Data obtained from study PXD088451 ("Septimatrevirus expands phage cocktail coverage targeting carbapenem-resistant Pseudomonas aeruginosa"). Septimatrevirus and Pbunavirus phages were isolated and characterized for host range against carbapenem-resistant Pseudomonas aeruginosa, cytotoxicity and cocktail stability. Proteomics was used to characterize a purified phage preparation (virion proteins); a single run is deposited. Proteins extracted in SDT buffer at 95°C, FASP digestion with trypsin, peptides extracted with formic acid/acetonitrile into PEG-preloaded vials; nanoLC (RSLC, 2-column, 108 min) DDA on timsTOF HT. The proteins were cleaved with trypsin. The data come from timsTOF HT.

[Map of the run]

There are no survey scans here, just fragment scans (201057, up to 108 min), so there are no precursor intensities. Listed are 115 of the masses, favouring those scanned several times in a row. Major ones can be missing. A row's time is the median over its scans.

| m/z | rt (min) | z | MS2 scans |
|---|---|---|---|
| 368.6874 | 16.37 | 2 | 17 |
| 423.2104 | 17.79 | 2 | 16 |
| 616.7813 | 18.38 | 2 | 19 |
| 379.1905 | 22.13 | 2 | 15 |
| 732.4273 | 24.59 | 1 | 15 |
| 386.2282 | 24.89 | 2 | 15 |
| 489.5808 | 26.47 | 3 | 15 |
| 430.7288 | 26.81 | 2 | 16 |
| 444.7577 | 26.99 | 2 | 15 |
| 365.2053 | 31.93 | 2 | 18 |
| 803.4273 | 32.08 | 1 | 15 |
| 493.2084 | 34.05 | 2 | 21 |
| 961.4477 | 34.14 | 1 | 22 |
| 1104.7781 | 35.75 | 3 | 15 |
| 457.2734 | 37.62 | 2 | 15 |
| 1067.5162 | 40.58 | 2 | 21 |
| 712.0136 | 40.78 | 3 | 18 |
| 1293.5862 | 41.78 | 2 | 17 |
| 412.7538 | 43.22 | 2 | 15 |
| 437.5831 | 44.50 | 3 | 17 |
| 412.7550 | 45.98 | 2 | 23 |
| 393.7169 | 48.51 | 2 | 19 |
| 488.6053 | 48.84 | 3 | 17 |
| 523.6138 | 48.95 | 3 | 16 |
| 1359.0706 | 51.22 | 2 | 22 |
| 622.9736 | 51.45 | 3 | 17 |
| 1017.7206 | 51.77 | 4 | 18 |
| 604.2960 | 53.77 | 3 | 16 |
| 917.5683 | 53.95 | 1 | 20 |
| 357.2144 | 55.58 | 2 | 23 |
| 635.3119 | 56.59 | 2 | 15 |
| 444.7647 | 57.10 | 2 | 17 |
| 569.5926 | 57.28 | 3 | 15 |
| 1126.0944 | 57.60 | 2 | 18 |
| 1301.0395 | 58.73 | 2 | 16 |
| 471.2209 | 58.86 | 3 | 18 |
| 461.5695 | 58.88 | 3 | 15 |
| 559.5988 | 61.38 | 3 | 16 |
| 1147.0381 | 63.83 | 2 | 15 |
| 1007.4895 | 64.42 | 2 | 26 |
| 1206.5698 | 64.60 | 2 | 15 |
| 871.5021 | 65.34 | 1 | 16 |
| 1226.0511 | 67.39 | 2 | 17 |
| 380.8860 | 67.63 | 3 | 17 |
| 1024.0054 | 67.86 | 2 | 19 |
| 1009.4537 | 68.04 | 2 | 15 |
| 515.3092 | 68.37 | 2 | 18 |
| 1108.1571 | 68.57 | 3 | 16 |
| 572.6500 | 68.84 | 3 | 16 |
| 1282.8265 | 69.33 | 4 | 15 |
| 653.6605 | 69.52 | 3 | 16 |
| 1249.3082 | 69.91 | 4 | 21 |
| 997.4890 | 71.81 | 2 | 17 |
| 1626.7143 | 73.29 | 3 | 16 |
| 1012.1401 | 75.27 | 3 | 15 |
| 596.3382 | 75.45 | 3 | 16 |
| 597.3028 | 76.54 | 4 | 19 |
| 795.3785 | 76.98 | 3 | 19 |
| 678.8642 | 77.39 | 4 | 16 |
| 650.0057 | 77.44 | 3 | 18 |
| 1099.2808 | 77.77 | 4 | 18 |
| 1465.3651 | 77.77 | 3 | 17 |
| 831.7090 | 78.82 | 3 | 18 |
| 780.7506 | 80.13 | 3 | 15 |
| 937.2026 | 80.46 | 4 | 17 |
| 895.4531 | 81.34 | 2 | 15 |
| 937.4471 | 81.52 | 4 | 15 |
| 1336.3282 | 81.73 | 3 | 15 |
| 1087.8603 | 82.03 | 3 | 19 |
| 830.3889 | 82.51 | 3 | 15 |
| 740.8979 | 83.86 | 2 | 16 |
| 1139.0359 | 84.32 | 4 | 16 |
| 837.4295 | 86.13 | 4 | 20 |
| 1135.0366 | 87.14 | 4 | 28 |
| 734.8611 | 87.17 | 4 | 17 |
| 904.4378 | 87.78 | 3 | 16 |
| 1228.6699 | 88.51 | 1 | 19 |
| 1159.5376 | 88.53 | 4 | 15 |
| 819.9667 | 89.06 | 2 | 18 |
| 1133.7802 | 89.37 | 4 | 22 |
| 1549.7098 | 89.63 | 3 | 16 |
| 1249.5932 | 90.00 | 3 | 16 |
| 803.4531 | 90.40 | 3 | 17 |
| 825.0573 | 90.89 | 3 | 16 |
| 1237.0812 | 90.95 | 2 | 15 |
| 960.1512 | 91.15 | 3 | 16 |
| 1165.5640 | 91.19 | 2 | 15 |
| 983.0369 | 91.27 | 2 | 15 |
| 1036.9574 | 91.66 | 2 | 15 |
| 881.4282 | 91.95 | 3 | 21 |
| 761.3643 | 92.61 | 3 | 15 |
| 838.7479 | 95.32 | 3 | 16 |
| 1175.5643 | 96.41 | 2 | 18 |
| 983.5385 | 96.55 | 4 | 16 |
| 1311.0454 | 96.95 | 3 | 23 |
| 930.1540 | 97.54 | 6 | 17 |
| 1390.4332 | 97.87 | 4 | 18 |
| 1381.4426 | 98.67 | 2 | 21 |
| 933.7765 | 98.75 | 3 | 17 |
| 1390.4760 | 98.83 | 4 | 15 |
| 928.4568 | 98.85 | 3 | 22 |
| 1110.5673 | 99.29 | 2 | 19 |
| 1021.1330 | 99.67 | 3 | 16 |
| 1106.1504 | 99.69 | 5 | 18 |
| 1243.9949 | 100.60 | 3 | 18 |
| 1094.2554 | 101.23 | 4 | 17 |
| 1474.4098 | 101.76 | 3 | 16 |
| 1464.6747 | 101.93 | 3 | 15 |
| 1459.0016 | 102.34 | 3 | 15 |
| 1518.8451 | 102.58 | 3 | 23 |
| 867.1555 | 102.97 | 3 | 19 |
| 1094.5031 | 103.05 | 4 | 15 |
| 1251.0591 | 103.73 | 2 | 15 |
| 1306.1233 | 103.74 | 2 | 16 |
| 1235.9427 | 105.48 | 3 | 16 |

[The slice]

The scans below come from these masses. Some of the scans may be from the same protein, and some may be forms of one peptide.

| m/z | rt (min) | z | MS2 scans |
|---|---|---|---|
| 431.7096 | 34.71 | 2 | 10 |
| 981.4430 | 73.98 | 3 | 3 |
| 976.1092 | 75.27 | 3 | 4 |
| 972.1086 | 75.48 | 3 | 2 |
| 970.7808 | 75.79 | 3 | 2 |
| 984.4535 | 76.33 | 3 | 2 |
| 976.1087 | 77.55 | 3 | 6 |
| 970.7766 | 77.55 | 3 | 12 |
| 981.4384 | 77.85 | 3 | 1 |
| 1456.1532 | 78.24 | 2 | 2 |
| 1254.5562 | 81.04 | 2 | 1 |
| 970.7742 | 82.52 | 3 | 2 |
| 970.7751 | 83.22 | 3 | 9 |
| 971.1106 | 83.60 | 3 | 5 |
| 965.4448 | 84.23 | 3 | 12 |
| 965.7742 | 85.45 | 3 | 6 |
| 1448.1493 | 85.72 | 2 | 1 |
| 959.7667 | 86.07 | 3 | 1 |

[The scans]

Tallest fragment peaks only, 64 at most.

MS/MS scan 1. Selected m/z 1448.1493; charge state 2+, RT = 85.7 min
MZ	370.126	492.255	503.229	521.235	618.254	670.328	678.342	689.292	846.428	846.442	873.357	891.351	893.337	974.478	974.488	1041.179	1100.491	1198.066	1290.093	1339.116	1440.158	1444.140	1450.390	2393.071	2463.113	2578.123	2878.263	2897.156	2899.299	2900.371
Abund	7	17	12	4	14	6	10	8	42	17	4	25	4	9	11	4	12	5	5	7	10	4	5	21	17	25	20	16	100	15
Proposed peptide: SMVNAN(deam)ASDPLSSTTWEEQPAWSVMR (0.85) / something else (0.15)
Labelled peaks:
* 492.255 = y(4)
* 678.342 = y(5) +W
* 846.428 = y(7) +PA
* 974.488 = y(8) +Q
* 2393.071 = y(21)
* 1339.116 = y(24)(2+) +VNA
* 503.229 = b(5)
* 618.254 = b(6) +N(deam)
* 689.292 = b(7) +A
* 891.351 = b(9) +SD

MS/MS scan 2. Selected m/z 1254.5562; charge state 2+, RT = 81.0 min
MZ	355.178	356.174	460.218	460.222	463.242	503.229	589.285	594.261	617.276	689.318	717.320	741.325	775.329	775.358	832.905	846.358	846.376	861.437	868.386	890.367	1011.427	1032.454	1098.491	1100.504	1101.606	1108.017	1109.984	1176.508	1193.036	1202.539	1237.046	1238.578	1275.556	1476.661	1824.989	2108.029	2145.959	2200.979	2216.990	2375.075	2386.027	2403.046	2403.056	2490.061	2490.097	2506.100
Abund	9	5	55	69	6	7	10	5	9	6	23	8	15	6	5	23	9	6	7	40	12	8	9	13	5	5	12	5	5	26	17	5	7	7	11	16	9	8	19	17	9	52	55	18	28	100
Proposed peptide: SMVNANASDPLSSTTWEEQPAWS (0.99)
Labelled peaks:
* 460.218 = y(4)
* 717.320 = y(6) +EQ
* 846.358 = y(7) +E
* 1032.454 = y(8) +W
* 503.229 = b(5)
* 617.276 = b(6) +N
* 775.329 = b(8) +AS
* 890.367 = b(9) +D
* 1100.504 = b(11) +PL
* 1476.661 = b(15)
* 2145.959 = b(20)
* 2216.990 = b(21) +A
* 2403.056 = b(22) +W
* 2386.027 = b(22)-17
* 2375.075 = a(22)
* 355.178 = int. PAW

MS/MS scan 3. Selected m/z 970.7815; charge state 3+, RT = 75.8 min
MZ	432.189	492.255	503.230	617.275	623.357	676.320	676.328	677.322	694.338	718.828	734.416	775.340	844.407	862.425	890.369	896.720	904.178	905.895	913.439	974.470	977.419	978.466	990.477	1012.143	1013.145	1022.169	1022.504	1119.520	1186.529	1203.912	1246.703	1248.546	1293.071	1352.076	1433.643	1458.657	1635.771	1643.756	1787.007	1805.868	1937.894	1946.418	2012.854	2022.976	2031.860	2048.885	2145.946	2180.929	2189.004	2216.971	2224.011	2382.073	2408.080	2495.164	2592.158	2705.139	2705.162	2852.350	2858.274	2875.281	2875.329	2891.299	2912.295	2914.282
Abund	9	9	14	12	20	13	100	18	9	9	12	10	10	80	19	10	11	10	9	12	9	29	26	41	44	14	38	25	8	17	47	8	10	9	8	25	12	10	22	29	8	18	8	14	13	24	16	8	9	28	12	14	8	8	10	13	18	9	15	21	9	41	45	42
Relative to scan 2, this peptide measures about 402.22 Da heavier. The peaks in common include that scan's b(5), b(6), b(8), b(9), b(20) and b(21). Shifted by that mass: scan 2's y(4) to 862.425 (y(7) here), y(6) to 1119.520 (y(9) here).
Proposed peptide: SMVNANASDPLSSTTWEEQPAWSVM(ox)R (0.85) / something else (0.15)
Labelled peaks:
* 694.338 = y(5)
* 862.425 = y(7) +PA
* 990.477 = y(8) +Q
* 1119.520 = y(9) +E
* 1248.546 = y(10) +E
* 905.895 = y(15)(2+)
* 2408.080 = y(21)
* 432.189 = b(4)
* 503.230 = b(5) +A
* 617.275 = b(6) +N
* 775.340 = b(8) +AS
* 890.369 = b(9) +D
* 2048.885 = b(19)
* 2145.946 = b(20) +P
* 2216.971 = b(21) +A
* 676.320 = y(5)-18
* 844.407 = y(7)-18
* 1458.657 = b(15)-18
* 2031.860 = b(19)-17

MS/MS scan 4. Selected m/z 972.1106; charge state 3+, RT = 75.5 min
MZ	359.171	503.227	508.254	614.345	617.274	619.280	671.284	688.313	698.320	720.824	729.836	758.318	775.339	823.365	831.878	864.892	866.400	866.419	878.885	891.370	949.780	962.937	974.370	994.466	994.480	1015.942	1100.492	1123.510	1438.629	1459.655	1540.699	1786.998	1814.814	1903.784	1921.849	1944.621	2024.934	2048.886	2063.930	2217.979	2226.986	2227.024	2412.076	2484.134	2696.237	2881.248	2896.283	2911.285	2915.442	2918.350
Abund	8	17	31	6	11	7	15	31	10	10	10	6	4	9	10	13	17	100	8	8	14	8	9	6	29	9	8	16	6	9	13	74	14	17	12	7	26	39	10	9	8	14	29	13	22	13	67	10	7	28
Compared with scan 3, this peptide measures about 3.99 Da heavier. Recurring here: that scan's b(5), b(6), b(8) and b(19). Moved by the same mass: scan 3's y(5) to 698.320, y(7) to 866.419, y(8) to 994.480, y(9) to 1123.510, y(21) to 2412.076.
Proposed peptide: SMVNANASDPLSSTTWEEQPAW(kyn)SVM(ox)R (0.90)
Labelled peaks:
* 508.254 = y(4)
* 698.320 = y(5) +W(kyn)
* 866.419 = y(7) +PA
* 994.480 = y(8) +Q
* 1123.510 = y(9) +E
* 1438.629 = y(11) +WE
* 1814.814 = y(15)
* 2024.934 = y(17) +PL
* 2226.986 = y(19) +SD
* 2412.076 = y(21) +NA
* 2696.237 = y(24) +VNA
* 503.227 = b(5)
* 617.274 = b(6) +N
* 688.313 = b(7) +A
* 775.339 = b(8) +S
* 1100.492 = b(11) +DPL
* 2048.886 = b(19)
* 671.284 = b(7)-17
* 758.318 = b(8)-17
* 1459.655 = b(15)-17
* 1903.784 = b(18)-17
* 359.171 = int. PAW(kyn)

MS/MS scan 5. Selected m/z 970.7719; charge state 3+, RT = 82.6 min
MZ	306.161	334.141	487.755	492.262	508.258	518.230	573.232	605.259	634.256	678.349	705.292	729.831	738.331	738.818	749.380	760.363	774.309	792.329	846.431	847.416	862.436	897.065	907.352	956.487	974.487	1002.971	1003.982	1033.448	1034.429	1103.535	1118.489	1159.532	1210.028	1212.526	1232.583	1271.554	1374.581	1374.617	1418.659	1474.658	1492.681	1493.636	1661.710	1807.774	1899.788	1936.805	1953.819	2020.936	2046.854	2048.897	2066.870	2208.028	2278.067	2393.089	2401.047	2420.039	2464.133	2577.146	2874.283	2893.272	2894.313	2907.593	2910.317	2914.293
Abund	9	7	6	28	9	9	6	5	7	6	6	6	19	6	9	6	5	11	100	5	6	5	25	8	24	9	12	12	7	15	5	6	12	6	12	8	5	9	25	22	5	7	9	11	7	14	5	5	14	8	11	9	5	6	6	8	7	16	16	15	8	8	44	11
Relative to scan 1, this peptide measures about 15.01 Da heavier. Recurring here: scan 1's y(4), y(5), y(7) and y(8).
Proposed peptide: SM(ox)VNANASDPLSSTTWEEQPAWSVMR (0.99)
Labelled peaks:
* 306.161 = y(2) +MR
* 492.262 = y(4) +SV
* 678.349 = y(5) +W
* 749.380 = y(6) +A
* 846.431 = y(7) +P
* 974.487 = y(8) +Q
* 487.755 = y(8)(2+)
* 1103.535 = y(9) +E
* 1232.583 = y(10) +E
* 1418.659 = y(11) +W
* 760.363 = y(12)(2+) +T
* 1002.971 = y(17)(2+)
* 2278.067 = y(20) +ASD
* 2577.146 = y(23) +NAN
* 334.141 = b(3) +SM(ox)V
* 1492.681 = b(15)
* 1807.774 = b(17) +WE
* 1936.805 = b(18) +E
* 956.487 = y(8)-18
* 774.309 = b(8)-17
* 1374.581 = b(14)-17
* 1474.658 = b(15)-18
* 1661.710 = b(16)-17
* 2046.854 = b(19)-18
* 2401.047 = b(22)-18
* 2910.317 = p
* 518.230 = int. TTWE
* 573.232 = int. WEEQ

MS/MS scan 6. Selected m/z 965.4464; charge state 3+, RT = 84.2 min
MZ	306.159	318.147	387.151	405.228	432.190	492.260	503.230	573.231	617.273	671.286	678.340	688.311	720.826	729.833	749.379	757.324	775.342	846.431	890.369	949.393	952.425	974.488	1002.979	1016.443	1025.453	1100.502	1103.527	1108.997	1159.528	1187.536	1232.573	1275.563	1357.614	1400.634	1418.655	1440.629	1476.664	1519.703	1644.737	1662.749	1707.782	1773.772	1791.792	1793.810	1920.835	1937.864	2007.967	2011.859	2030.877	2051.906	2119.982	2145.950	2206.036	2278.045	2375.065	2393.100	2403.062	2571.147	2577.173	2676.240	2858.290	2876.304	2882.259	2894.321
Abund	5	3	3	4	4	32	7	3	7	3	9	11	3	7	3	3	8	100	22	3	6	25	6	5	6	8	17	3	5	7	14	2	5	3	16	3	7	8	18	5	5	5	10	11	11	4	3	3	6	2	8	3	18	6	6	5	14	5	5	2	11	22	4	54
Compared with scan 1, the neutral mass is about 0.97 Da lighter. The peaks in common include that scan's b(5), y(4), y(5), y(7) and y(8). Moved by the same mass: scan 1's b(6) to 617.273, b(7) to 688.311, b(9) to 890.369.
Proposed peptide: SMVNANASDPLSSTTWEEQPAWSVMR (0.99)
Labelled peaks:
* 306.159 = y(2) +MR
* 405.228 = y(3) +V
* 492.260 = y(4) +S
* 678.340 = y(5) +W
* 749.379 = y(6) +A
* 846.431 = y(7) +P
* 974.488 = y(8) +Q
* 1103.527 = y(9) +E
* 1232.573 = y(10) +E
* 1418.655 = y(11) +W
* 1519.703 = y(12) +T
* 1707.782 = y(14) +ST
* 1002.979 = y(17)(2+) +PLS
* 2119.982 = y(18) +D
* 2278.045 = y(20) +AS
* 2577.173 = y(23) +NAN
* 2676.240 = y(24) +V
* 318.147 = b(3) +SMV
* 432.190 = b(4) +N
* 503.230 = b(5) +A
* 617.273 = b(6) +N
* 688.311 = b(7) +A
* 775.342 = b(8) +S
* 890.369 = b(9) +D
* 1100.502 = b(11) +PL
* 1187.536 = b(12) +S
* 1476.664 = b(15) +STT
* 1662.749 = b(16) +W
* 1791.792 = b(17) +E
* 1920.835 = b(18) +E
* 2145.950 = b(20) +QP
* 2403.062 = b(22) +AW
* 1400.634 = y(11)-18
* 2375.065 = y(21)-17
* 671.286 = b(7)-17
* 757.324 = b(8)-18
* 1357.614 = b(14)-18
* 1644.737 = b(16)-18
* 1773.772 = b(17)-18
* 2030.877 = b(19)-18
* 2571.147 = b(24)-18
* 2894.321 = p
* 387.151 = int. EEQ
* 573.231 = int. WEEQ

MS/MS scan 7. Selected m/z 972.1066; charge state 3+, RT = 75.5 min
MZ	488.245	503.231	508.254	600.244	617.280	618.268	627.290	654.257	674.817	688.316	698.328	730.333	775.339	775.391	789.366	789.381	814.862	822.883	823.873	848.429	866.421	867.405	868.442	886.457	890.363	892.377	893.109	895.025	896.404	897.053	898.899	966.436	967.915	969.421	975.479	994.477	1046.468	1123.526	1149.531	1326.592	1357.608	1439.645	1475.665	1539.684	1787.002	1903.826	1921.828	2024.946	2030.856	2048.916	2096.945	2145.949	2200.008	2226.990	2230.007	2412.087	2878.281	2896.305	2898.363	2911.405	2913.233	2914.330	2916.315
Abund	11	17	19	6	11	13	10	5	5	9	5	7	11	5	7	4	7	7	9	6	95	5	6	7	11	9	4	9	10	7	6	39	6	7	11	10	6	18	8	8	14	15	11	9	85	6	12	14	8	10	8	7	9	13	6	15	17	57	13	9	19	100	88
Proposed peptide: SMVNANASDPLSSTTWEEQPAW(kyn)SVM(ox)R (0.40) / something else (0.60)
Labelled peaks:
* 508.254 = y(4)
* 698.328 = y(5) +W(kyn)
* 866.421 = y(7) +PA
* 994.477 = y(8) +Q
* 1123.526 = y(9) +E
* 1539.684 = y(12) +TWE
* 2024.946 = y(17)
* 2226.990 = y(19) +SD
* 1149.531 = y(20)(2+) +A
* 2412.087 = y(21) +N
* 503.231 = b(5)
* 617.280 = b(6) +N
* 688.316 = b(7) +A
* 775.339 = b(8) +S
* 890.363 = b(9) +D
* 2048.916 = b(19)
* 2145.949 = b(20) +P
* 618.268 = y(10)-17(2+)
* 898.899 = y(15)-18(2+)
* 600.244 = b(6)-17
* 969.421 = b(10)-18
* 1357.608 = b(14)-18
* 1903.826 = b(18)-17
* 2030.856 = b(19)-18
* 966.436 = p-17(3+)

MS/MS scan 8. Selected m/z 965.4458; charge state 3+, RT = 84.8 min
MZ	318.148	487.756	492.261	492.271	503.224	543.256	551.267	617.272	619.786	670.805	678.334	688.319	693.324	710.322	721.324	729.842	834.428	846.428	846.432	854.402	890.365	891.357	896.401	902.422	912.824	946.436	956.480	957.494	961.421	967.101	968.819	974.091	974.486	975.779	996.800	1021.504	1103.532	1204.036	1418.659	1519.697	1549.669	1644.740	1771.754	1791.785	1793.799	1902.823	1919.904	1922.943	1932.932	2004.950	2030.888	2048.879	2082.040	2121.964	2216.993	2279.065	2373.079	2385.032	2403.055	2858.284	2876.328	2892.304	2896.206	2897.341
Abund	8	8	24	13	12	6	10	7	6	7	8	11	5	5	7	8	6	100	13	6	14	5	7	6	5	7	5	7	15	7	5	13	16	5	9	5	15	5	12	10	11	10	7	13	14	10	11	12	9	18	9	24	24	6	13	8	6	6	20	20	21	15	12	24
Same precursor as scan 6. The peaks in common include scan 6's b(22), y(4), y(5), y(7), y(8), y(9), y(11) and y(12).
Proposed peptide: SMVNANASDPLSSTTWEEQPAWSVMR (0.99)
Labelled peaks:
* 492.261 = y(4)
* 678.334 = y(5) +W
* 846.428 = y(7) +PA
* 974.486 = y(8) +Q
* 487.756 = y(8)(2+)
* 1103.532 = y(9) +E
* 1418.659 = y(11) +WE
* 1519.697 = y(12) +T
* 854.402 = y(14)(2+) +ST
* 2004.950 = y(17) +PLS
* 318.148 = b(3) +SMV
* 503.224 = b(5) +NA
* 617.272 = b(6) +N
* 688.319 = b(7) +A
* 890.365 = b(9) +SD
* 1791.785 = b(17)
* 2048.879 = b(19) +EQ
* 2216.993 = b(21) +PA
* 2403.055 = b(22) +W
* 956.480 = y(8)-18
* 543.256 = y(9)-18(2+)
* 1644.740 = b(16)-18
* 1902.823 = b(18)-18
* 2030.888 = b(19)-18
* 2385.032 = b(22)-18

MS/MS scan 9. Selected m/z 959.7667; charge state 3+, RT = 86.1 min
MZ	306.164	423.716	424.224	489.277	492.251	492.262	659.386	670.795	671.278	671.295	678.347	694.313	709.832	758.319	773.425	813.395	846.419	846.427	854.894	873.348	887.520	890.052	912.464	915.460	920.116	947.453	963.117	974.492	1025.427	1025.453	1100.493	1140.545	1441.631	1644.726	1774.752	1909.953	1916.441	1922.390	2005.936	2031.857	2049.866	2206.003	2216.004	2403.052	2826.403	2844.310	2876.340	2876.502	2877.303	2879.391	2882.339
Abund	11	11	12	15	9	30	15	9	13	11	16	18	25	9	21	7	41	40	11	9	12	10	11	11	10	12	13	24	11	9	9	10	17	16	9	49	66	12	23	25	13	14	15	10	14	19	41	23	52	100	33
Proposed peptide: SMVN(-nh3)ANASDPLSSTTWEEQPAWSVMR (0.20) / SMVNAN(-nh3)ASDPLSSTTWEEQPAWSVMR (0.20) / something else (0.60)
The site of the modification is ambiguous.
Labelled peaks (first sequence):
* 306.164 = y(2) +MR
* 492.262 = y(4) +SV
* 678.347 = y(5) +W
* 846.427 = y(7) +PA
* 423.716 = y(7)(2+)
* 974.492 = y(8) +Q
* 709.832 = y(11)(2+) +WEE
* 671.278 = b(7)
* 758.319 = b(8) +S
* 873.348 = b(9) +D
* 1774.752 = b(17)
* 2031.857 = b(19) +EQ
* 1441.631 = b(15)-18
* 2877.303 = p

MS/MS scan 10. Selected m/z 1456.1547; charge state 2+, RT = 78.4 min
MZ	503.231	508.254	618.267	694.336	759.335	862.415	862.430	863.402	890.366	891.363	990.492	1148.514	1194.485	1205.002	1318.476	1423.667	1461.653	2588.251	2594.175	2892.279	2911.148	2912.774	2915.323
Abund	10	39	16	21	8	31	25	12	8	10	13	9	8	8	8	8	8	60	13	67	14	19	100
Against scan 3, this peptide measures about 0.97 Da heavier. The peaks in common include that scan's b(5), y(5), y(7) and y(8).
Proposed peptide: SMVNAN(deam)ASDPLSSTTWEEQPAWSVM(ox)R (0.75) / SMVN(deam)ANASDPLSSTTWEEQPAWSVM(ox)R (0.05) / SMVNAN(deam)ASDPLSSTTWEEQPAW(ox)SVMR (0.05) / something else (0.15)
The site of the modification is ambiguous.
Labelled peaks (first sequence):
* 508.254 = y(4)
* 694.336 = y(5) +W
* 862.430 = y(7) +PA
* 990.492 = y(8) +Q
* 2594.175 = y(23)
* 503.231 = b(5)
* 618.267 = b(6) +N(deam)
* 891.363 = b(9) +ASD

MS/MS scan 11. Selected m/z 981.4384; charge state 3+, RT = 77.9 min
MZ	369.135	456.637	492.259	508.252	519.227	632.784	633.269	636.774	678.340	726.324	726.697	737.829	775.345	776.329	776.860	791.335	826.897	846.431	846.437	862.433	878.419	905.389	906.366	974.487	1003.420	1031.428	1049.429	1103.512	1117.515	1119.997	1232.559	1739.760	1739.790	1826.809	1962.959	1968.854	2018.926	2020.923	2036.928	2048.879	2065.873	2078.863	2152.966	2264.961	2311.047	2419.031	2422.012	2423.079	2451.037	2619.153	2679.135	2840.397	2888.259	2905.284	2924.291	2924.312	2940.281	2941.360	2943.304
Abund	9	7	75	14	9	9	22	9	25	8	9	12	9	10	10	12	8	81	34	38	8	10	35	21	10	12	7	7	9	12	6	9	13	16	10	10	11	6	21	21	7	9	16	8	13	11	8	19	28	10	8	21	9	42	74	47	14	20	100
Compared with scan 5, this peptide measures about 32.00 Da heavier. Recurring here: scan 5's y(4), y(5), y(7), y(8), y(9) and y(10).
Proposed peptide: SM(ox)VNANASDPLSSTTW(diox)EEQPAWSVMR (0.85) / something else (0.15)
Labelled peaks:
* 492.259 = y(4)
* 678.340 = y(5) +W
* 846.431 = y(7) +PA
* 974.487 = y(8) +Q
* 1103.512 = y(9) +E
* 1232.559 = y(10) +E
* 1739.760 = y(14)
* 1826.809 = y(15) +S
* 2036.928 = y(17) +PL
* 1119.997 = y(19)(2+) +SD
* 519.227 = b(5)
* 633.269 = b(6) +N
* 791.335 = b(8) +AS
* 906.366 = b(9) +D
* 1003.420 = b(10) +P
* 2264.961 = b(21)
* 2451.037 = b(22) +W
* 905.389 = y(15)-17(2+)
* 2018.926 = y(17)-18
* 2078.863 = b(19)-18
* 2619.153 = b(24)-18

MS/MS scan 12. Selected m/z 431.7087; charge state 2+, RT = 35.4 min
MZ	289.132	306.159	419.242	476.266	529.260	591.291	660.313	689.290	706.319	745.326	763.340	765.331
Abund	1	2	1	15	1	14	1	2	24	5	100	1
Proposed peptide: VGN(deam)DGIMR (0.99)
Labelled peaks:
* 306.159 = y(2) +MR
* 419.242 = y(3) +I
* 476.266 = y(4) +G
* 591.291 = y(5) +D
* 706.319 = y(6) +N(deam)
* 763.340 = y(7) +G
* 289.132 = y(2)-17
* 689.290 = y(6)-17
* 745.326 = y(7)-18

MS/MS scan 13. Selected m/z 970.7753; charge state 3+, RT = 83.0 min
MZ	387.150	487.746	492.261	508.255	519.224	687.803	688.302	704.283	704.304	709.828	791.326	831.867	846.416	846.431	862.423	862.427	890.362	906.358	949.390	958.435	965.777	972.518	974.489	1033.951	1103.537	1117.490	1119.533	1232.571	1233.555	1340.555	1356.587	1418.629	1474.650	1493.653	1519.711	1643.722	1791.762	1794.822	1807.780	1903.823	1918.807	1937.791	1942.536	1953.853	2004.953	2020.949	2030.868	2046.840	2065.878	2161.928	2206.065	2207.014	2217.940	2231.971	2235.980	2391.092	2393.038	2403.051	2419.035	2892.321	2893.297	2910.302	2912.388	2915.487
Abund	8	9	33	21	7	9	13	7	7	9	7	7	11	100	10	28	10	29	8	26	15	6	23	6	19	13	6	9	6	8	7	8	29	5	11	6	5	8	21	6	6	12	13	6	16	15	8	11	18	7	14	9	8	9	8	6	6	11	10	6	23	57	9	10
Same precursor as scan 5 and at about the same time. The peaks in common include that scan's b(17), y(4), y(7), y(8), y(8)(2+), y(9), y(10) and y(11).
Proposed peptide: SM(ox)VNANASDPLSSTTWEEQPAWSVMR (0.99)
Labelled peaks:
* 492.261 = y(4)
* 846.431 = y(7) +PAW
* 974.489 = y(8) +Q
* 487.746 = y(8)(2+)
* 1103.537 = y(9) +E
* 1232.571 = y(10) +E
* 1418.629 = y(11) +W
* 709.828 = y(11)(2+)
* 1519.711 = y(12) +T
* 1794.822 = y(15) +SST
* 2004.953 = y(17) +PL
* 2207.014 = y(19) +SD
* 519.224 = b(5)
* 704.304 = b(7) +NA
* 791.326 = b(8) +S
* 906.358 = b(9) +D
* 1807.780 = b(17)
* 2161.928 = b(20) +EQP
* 2419.035 = b(22) +AW
* 1474.650 = b(15)-18
* 1918.807 = b(18)-18
* 2046.840 = b(19)-18
* 2910.302 = p
* 387.150 = int. EEQ

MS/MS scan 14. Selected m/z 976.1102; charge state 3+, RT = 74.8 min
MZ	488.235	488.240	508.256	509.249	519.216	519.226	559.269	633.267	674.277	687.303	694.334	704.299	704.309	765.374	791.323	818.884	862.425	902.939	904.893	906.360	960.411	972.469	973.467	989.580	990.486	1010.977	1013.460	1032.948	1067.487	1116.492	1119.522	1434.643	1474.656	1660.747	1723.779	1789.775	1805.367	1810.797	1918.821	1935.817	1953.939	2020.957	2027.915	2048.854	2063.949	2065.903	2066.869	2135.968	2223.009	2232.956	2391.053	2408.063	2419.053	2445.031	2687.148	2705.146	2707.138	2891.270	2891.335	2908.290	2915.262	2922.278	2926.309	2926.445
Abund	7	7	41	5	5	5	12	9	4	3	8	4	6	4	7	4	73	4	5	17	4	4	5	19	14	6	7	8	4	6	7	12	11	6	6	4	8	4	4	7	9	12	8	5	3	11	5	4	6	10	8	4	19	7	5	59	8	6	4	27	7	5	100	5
Against scan 3, the neutral mass is about 15.99 Da heavier. The peaks in common include scan 3's y(5), y(7), y(8), y(9) and y(21). Moved by the same mass: scan 3's b(5) to 519.226, b(6) to 633.267, b(8) to 791.323, b(9) to 906.360, b(21) to 2232.956.
Proposed peptide: SM(ox)VNANASDPLSSTTWEEQPAWSVM(ox)R (0.99)
Labelled peaks:
* 508.256 = y(4)
* 694.334 = y(5) +W
* 765.374 = y(6) +A
* 862.425 = y(7) +P
* 990.486 = y(8) +Q
* 1119.522 = y(9) +E
* 1434.643 = y(11) +WE
* 818.884 = y(13)(2+) +TT
* 1723.779 = y(14) +S
* 1810.797 = y(15) +S
* 2020.957 = y(17) +PL
* 1010.977 = y(17)(2+)
* 2135.968 = y(18) +D
* 2223.009 = y(19) +S
* 2408.063 = y(21) +NA
* 519.226 = b(5)
* 633.267 = b(6) +N
* 704.299 = b(7) +A
* 791.323 = b(8) +S
* 906.360 = b(9) +D
* 1116.492 = b(11) +PL
* 2232.956 = b(21)
* 2419.053 = b(22) +W
* 972.469 = y(8)-18
* 973.467 = y(8)-17
* 2391.053 = y(21)-17
* 1474.656 = b(15)-18
* 1660.747 = b(16)-18
* 1789.775 = b(17)-18
* 1918.821 = b(18)-18
* 2926.309 = p

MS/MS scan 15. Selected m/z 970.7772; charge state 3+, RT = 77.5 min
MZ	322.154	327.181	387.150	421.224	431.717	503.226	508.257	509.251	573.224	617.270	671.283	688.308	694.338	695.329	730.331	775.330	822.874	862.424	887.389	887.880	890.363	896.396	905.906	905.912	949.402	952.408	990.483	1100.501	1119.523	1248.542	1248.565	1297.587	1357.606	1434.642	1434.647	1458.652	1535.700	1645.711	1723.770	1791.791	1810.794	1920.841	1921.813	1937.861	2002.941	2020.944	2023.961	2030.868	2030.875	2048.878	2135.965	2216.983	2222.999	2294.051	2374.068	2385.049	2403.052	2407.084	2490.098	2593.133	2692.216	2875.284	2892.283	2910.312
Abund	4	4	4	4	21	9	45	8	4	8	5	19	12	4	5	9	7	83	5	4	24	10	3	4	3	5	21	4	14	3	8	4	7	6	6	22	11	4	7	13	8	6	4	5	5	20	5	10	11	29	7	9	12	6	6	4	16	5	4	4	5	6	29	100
Same precursor as scan 3, but 2 min later. The peaks in common include scan 3's b(19), b(21), y(5), y(7), y(8), y(9), y(10) and y(15)(2+).
Proposed peptide: SMVNANASDPLSSTTWEEQPAWSVM(ox)R (0.99)
Labelled peaks:
* 322.154 = y(2) +M(ox)R
* 421.224 = y(3) +V
* 508.257 = y(4) +S
* 694.338 = y(5) +W
* 862.424 = y(7) +PA
* 431.717 = y(7)(2+)
* 990.483 = y(8) +Q
* 1119.523 = y(9) +E
* 1248.565 = y(10) +E
* 1434.647 = y(11) +W
* 1535.700 = y(12) +T
* 1723.770 = y(14) +ST
* 1810.794 = y(15) +S
* 905.906 = y(15)(2+)
* 2020.944 = y(17) +PL
* 2135.965 = y(18) +D
* 2222.999 = y(19) +S
* 2294.051 = y(20) +A
* 2593.133 = y(23) +NAN
* 2692.216 = y(24) +V
* 503.226 = b(5)
* 617.270 = b(6) +N
* 688.308 = b(7) +A
* 775.330 = b(8) +S
* 890.363 = b(9) +D
* 1100.501 = b(11) +PL
* 1791.791 = b(17)
* 1920.841 = b(18) +E
* 2048.878 = b(19) +Q
* 2216.983 = b(21) +PA
* 2403.052 = b(22) +W
* 2490.098 = b(23) +S
* 2002.941 = y(17)-18
* 671.283 = b(7)-17
* 1357.606 = b(14)-18
* 1458.652 = b(15)-18
* 1645.711 = b(16)-17
* 2030.875 = b(19)-18
* 2385.049 = b(22)-18
* 2910.312 = p
* 387.150 = int. EEQ

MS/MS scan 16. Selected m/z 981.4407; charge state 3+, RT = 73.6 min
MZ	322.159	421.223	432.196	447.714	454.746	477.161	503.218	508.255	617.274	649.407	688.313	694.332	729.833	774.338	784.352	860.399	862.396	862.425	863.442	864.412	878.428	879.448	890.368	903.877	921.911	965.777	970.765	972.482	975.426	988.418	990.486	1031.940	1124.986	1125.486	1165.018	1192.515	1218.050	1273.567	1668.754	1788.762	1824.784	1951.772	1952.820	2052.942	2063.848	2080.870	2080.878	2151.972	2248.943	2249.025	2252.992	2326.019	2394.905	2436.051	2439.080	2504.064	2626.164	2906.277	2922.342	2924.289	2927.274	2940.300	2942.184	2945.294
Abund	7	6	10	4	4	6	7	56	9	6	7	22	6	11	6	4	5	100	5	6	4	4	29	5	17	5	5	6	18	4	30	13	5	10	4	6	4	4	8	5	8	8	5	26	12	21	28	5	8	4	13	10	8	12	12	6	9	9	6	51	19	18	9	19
Relative to scan 14, the neutral mass is about 15.99 Da heavier. Shared peaks include scan 14's y(4), y(5), y(7) and y(8). Moved by the same mass: that scan's b(21) to 2248.943.
Proposed peptide: SMVNANASDPLSSTTW(diox)EEQPAWSVM(ox)R (0.85) / something else (0.15)
Labelled peaks:
* 322.159 = y(2) +M(ox)R
* 421.223 = y(3) +V
* 508.255 = y(4) +S
* 694.332 = y(5) +W
* 862.425 = y(7) +PA
* 990.486 = y(8) +Q
* 784.352 = y(12)(2+)
* 1668.754 = y(13) +T
* 921.911 = y(15)(2+) +SS
* 2052.942 = y(17) +PL
* 2326.019 = y(20) +ASD
* 432.196 = b(4)
* 617.274 = b(6) +AN
* 688.313 = b(7) +A
* 890.368 = b(9) +SD
* 1952.820 = b(18)
* 2080.878 = b(19) +Q
* 2248.943 = b(21) +PA
* 972.482 = y(8)-18
* 1824.784 = y(15)-18
* 2063.848 = b(19)-17
* 2504.064 = b(23)-18
* 975.426 = p-18(3+)
* 477.161 = int. W(diox)EE

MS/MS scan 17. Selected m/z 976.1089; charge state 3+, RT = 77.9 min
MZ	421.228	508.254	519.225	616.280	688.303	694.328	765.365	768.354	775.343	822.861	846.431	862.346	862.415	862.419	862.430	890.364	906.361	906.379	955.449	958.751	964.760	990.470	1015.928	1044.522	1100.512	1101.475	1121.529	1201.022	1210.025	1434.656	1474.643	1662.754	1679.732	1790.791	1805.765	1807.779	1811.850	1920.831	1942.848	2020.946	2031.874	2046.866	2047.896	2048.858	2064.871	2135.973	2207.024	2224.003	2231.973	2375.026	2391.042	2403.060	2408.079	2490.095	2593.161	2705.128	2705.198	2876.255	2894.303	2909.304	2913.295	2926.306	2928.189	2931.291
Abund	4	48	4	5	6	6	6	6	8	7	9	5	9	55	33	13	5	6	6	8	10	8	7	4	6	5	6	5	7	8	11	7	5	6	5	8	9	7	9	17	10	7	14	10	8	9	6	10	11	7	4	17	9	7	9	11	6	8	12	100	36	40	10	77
The same precursor as scan 14, but 3 min later. Shared peaks include that scan's y(5), y(6), y(7), y(8), y(11), y(17), y(18) and y(21).
Proposed peptide: SM(ox)VNANASDPLSSTTWEEQPAWSVM(ox)R (0.99)
Labelled peaks:
* 421.228 = y(3) +VM(ox)R
* 508.254 = y(4) +S
* 694.328 = y(5) +W
* 765.365 = y(6) +A
* 862.419 = y(7) +P
* 990.470 = y(8) +Q
* 1434.656 = y(11) +WEE
* 768.354 = y(12)(2+) +T
* 2020.946 = y(17)
* 2135.973 = y(18) +D
* 2408.079 = y(21) +NAS
* 2593.161 = y(23) +NA
* 519.225 = b(5)
* 906.361 = b(9)
* 1807.779 = b(17)
* 2064.871 = b(19) +EQ
* 616.280 = y(10)-17(2+)
* 2391.042 = y(21)-17
* 1474.643 = b(15)-18
* 2046.866 = b(19)-18
* 2926.306 = p

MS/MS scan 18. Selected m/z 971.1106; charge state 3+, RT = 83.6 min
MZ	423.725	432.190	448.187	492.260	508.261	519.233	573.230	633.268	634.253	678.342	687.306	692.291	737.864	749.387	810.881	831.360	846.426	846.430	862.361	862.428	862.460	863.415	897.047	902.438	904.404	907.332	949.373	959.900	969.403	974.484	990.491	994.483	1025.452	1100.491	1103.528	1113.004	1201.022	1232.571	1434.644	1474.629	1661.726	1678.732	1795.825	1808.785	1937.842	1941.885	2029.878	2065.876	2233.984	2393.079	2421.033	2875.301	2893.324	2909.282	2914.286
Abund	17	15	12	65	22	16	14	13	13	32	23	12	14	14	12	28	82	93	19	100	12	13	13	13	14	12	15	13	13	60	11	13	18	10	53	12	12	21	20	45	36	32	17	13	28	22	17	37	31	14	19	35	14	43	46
Proposed peptide: SM(ox)VNANASDPLSSTTWEEQPAWSVMR at M+1 (0.85) / something else (0.15)
Labelled peaks:
* 492.260 = y(4)
* 678.342 = y(5) +W
* 749.387 = y(6) +A
* 846.430 = y(7) +P
* 423.725 = y(7)(2+)
* 974.484 = y(8) +Q
* 1103.528 = y(9) +E
* 1232.571 = y(10) +E
* 810.881 = y(13)(2+) +TTW
* 448.187 = b(4)
* 519.233 = b(5) +A
* 633.268 = b(6) +N
* 1678.732 = b(16)
* 994.483 = y(17)-17(2+)
* 1474.629 = b(15)-18
* 1661.726 = b(16)-17
* 432.190 = int. M(ox)VNA
* 573.230 = int. WEEQ

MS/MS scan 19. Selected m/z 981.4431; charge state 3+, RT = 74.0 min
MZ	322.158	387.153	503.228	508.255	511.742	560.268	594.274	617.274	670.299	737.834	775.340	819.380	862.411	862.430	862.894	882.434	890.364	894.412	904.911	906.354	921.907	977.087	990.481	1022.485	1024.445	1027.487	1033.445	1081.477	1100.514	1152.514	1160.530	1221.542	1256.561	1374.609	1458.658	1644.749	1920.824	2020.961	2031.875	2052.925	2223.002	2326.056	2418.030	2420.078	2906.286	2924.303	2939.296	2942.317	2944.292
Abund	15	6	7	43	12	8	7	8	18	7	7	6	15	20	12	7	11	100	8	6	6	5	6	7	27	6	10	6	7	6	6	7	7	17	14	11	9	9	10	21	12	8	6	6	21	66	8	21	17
Proposed peptide: SMVNANASDPLSSTTWEEQPAW(diox)SVM(ox)R (0.35) / something else (0.65)
Labelled peaks:
* 322.158 = y(2) +M(ox)R
* 508.255 = y(4) +SV
* 894.412 = y(7) +PAW(diox)
* 1022.485 = y(8) +Q
* 511.742 = y(8)(2+)
* 921.907 = y(15)(2+)
* 2052.925 = y(17) +PL
* 2326.056 = y(20) +ASD
* 503.228 = b(5)
* 617.274 = b(6) +N
* 775.340 = b(8) +AS
* 890.364 = b(9) +D
* 1100.514 = b(11) +PL
* 1920.824 = b(18)
* 670.299 = b(7)-18
* 1256.561 = b(13)-18
* 1458.658 = b(15)-18
* 1644.749 = b(16)-18
* 2031.875 = b(19)-17
* 2418.030 = b(22)-17
* 2942.317 = p
* 387.153 = int. EEQ

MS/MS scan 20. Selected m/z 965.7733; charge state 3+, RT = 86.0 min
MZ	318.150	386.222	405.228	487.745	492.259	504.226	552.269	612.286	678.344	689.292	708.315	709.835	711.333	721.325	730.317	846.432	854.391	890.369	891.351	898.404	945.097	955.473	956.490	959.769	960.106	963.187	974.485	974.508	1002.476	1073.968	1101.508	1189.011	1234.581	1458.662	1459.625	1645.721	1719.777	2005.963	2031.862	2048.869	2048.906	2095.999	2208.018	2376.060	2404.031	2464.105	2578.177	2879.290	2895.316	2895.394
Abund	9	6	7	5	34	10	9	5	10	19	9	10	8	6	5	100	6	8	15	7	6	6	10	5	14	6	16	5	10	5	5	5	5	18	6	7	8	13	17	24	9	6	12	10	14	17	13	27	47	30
Proposed peptide: SMVN(deam)ANASDPLSSTTWEEQPAWSVMR (0.45) / SMVNAN(deam)ASDPLSSTTWEEQPAWSVMR (0.45) / something else (0.10)
The site of the modification is ambiguous.
Labelled peaks (first sequence):
* 405.228 = y(3) +VMR
* 492.259 = y(4) +S
* 678.344 = y(5) +W
* 846.432 = y(7) +PA
* 974.485 = y(8) +Q
* 487.745 = y(8)(2+)
* 552.269 = y(9)(2+) +E
* 709.835 = y(11)(2+) +WE
* 854.391 = y(14)(2+) +STT
* 2578.177 = y(23)
* 318.150 = b(3) +SMV
* 689.292 = b(7)
* 891.351 = b(9) +SD
* 1101.508 = b(11) +PL
* 2404.031 = b(22)
* 956.490 = y(8)-18
* 1459.625 = b(15)-18
* 1645.721 = b(16)-18
* 2031.862 = b(19)-18
* 959.769 = p-18(3+)
* 960.106 = p-17(3+)
* 504.226 = int. WSVM

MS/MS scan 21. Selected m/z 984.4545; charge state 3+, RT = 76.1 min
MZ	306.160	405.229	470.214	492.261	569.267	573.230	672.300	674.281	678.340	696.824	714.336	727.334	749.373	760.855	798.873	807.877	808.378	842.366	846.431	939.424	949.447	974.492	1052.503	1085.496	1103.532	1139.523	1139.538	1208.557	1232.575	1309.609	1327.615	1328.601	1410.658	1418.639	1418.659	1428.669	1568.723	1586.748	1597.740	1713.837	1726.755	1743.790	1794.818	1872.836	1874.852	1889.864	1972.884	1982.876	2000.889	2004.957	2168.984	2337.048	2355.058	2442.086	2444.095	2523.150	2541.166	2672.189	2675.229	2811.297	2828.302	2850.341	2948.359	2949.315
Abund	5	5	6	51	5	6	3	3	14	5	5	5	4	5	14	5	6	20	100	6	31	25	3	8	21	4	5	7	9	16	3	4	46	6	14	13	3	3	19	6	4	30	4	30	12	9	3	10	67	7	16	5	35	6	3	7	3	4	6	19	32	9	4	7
Proposed peptide: (cam)-SMVNANASDPLSSTTWEEQPAWSVMR (0.25) / SMVNANASD(cam)PLSSTTWEEQPAWSVMR (0.20) / SM(cam)VNANASDPLSSTTWEEQPAWSVMR (0.15) / something else (0.40)
The site of the modification is ambiguous.
Labelled peaks (first sequence):
* 306.160 = y(2) +MR
* 405.229 = y(3) +V
* 492.261 = y(4) +S
* 678.340 = y(5) +W
* 749.373 = y(6) +A
* 846.431 = y(7) +P
* 974.492 = y(8) +Q
* 1103.532 = y(9) +E
* 1232.575 = y(10) +E
* 1418.659 = y(11) +W
* 1794.818 = y(15)
* 2004.957 = y(17) +PL
* 1139.523 = y(20)(2+) +ASD
* 2442.086 = b(22)-18
* 573.230 = int. WEEQ

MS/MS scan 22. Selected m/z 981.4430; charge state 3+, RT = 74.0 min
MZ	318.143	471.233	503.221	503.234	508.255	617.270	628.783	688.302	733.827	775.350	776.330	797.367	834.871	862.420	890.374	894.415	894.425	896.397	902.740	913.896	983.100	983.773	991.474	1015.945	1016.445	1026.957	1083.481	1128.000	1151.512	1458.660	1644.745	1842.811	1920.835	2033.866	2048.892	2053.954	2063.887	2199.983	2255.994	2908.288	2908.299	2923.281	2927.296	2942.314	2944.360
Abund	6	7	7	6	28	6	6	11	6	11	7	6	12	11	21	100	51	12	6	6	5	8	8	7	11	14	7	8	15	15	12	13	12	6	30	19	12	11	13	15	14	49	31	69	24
The same precursor as scan 16 and at about the same time. A modification may sit on another residue here, which would move the fragments between the two sites. The peaks in common include that scan's b(6), b(7), b(9) and y(4).
Proposed peptide: SMVNANASDPLSSTTWEEQPAW(diox)SVM(ox)R (0.85) / something else (0.15)
Labelled peaks:
* 508.255 = y(4)
* 797.367 = y(6) +AW(diox)
* 894.415 = y(7) +P
* 1151.512 = y(9) +EQ
* 733.827 = y(11)(2+) +WE
* 834.871 = y(13)(2+) +TT
* 1842.811 = y(15) +SS
* 1026.957 = y(17)(2+) +PL
* 1128.000 = y(19)(2+) +SD
* 318.143 = b(3) +SMV
* 503.234 = b(5) +NA
* 617.270 = b(6) +N
* 688.302 = b(7) +A
* 775.350 = b(8) +S
* 890.374 = b(9) +D
* 1920.835 = b(18)
* 2048.892 = b(19) +Q
* 503.221 = y(8)-17(2+)
* 1083.481 = b(11)-17
* 1458.660 = b(15)-18
* 1644.745 = b(16)-18
* 2199.983 = b(21)-17
* 2942.314 = p

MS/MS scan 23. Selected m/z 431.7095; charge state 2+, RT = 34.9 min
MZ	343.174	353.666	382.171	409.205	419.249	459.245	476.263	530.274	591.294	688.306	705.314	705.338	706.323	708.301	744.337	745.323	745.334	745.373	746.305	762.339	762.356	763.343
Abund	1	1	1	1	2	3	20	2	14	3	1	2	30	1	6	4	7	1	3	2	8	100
Same precursor as scan 12 and at about the same time. The peaks in common include that scan's y(3), y(4), y(5), y(6) and y(7).
Proposed peptide: VGN(deam)DGIMR (0.99)
Labelled peaks:
* 419.249 = y(3) +IMR
* 476.263 = y(4) +G
* 591.294 = y(5) +D
* 706.323 = y(6) +N(deam)
* 353.666 = y(6)(2+)
* 763.343 = y(7) +G
* 382.171 = y(7)(2+)
* 688.306 = b(7)
* 459.245 = y(4)-17
* 745.334 = y(7)-18
* 746.305 = y(7)-17

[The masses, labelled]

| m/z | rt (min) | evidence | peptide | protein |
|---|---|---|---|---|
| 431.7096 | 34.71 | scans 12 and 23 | VGN(deam)DGIMR | Tail fiber protein (A0AB39AI84) |
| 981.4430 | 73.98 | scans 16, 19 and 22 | SMVNANASDPLSSTTWEEQPAW(diox)SVM(ox)R | Tail fiber protein (A0AB39AI84) |
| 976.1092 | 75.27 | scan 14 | SM(ox)VNANASDPLSSTTWEEQPAWSVM(ox)R | Tail fiber protein (A0AB39AI84) |
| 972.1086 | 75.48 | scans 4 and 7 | SMVNANASDPLSSTTWEEQPAW(kyn)SVM(ox)R | Tail fiber protein (A0AB39AI84) |
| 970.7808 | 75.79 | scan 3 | SMVNANASDPLSSTTWEEQPAWSVM(ox)R | Tail fiber protein (A0AB39AI84) |
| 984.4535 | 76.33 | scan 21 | (cam)-SMVNANASDPLSSTTWEEQPAWSVMR (only a guess) | Tail fiber protein (A0AB39AI84), if the peptide is right |
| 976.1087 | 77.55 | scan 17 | SM(ox)VNANASDPLSSTTWEEQPAWSVM(ox)R | Tail fiber protein (A0AB39AI84) |
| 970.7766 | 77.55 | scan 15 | SMVNANASDPLSSTTWEEQPAWSVM(ox)R | Tail fiber protein (A0AB39AI84) |
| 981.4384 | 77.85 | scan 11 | SM(ox)VNANASDPLSSTTW(diox)EEQPAWSVMR | Tail fiber protein (A0AB39AI84) |
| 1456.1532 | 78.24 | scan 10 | SMVNAN(deam)ASDPLSSTTWEEQPAWSVM(ox)R (site uncertain) | Tail fiber protein (A0AB39AI84) |
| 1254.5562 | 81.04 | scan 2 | SMVNANASDPLSSTTWEEQPAWS | Tail fiber protein (A0AB39AI84) |
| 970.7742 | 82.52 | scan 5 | SM(ox)VNANASDPLSSTTWEEQPAWSVMR | Tail fiber protein (A0AB39AI84) |
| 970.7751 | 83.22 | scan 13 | SM(ox)VNANASDPLSSTTWEEQPAWSVMR | Tail fiber protein (A0AB39AI84) |
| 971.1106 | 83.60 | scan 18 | SM(ox)VNANASDPLSSTTWEEQPAWSVMR at M+1 | Tail fiber protein (A0AB39AI84) |
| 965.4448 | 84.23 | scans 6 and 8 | SMVNANASDPLSSTTWEEQPAWSVMR | Tail fiber protein (A0AB39AI84) |
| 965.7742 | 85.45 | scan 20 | SMVN(deam)ANASDPLSSTTWEEQPAWSVMR (site uncertain) | Tail fiber protein (A0AB39AI84) |
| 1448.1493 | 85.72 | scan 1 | SMVNAN(deam)ASDPLSSTTWEEQPAWSVMR | Tail fiber protein (A0AB39AI84) |
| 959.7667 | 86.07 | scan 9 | SMVN(-nh3)ANASDPLSSTTWEEQPAWSVMR (only a guess) | Tail fiber protein (A0AB39AI84), if the peptide is right |

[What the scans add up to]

- Scans 1, 2, 3, 4, 5, 6, 8, 10, 11, 12, 13, 14, 15, 16, 17, 18, 20, 22 and 23: 3 peptides of Tail fiber protein (A0AB39AI84, Pseudomonas phage Baskent_P2_ICU). These scans cover residues 97-104 and 108-133 of its 964 residues. Scans 7, 9, 19 and 21 may belong here too.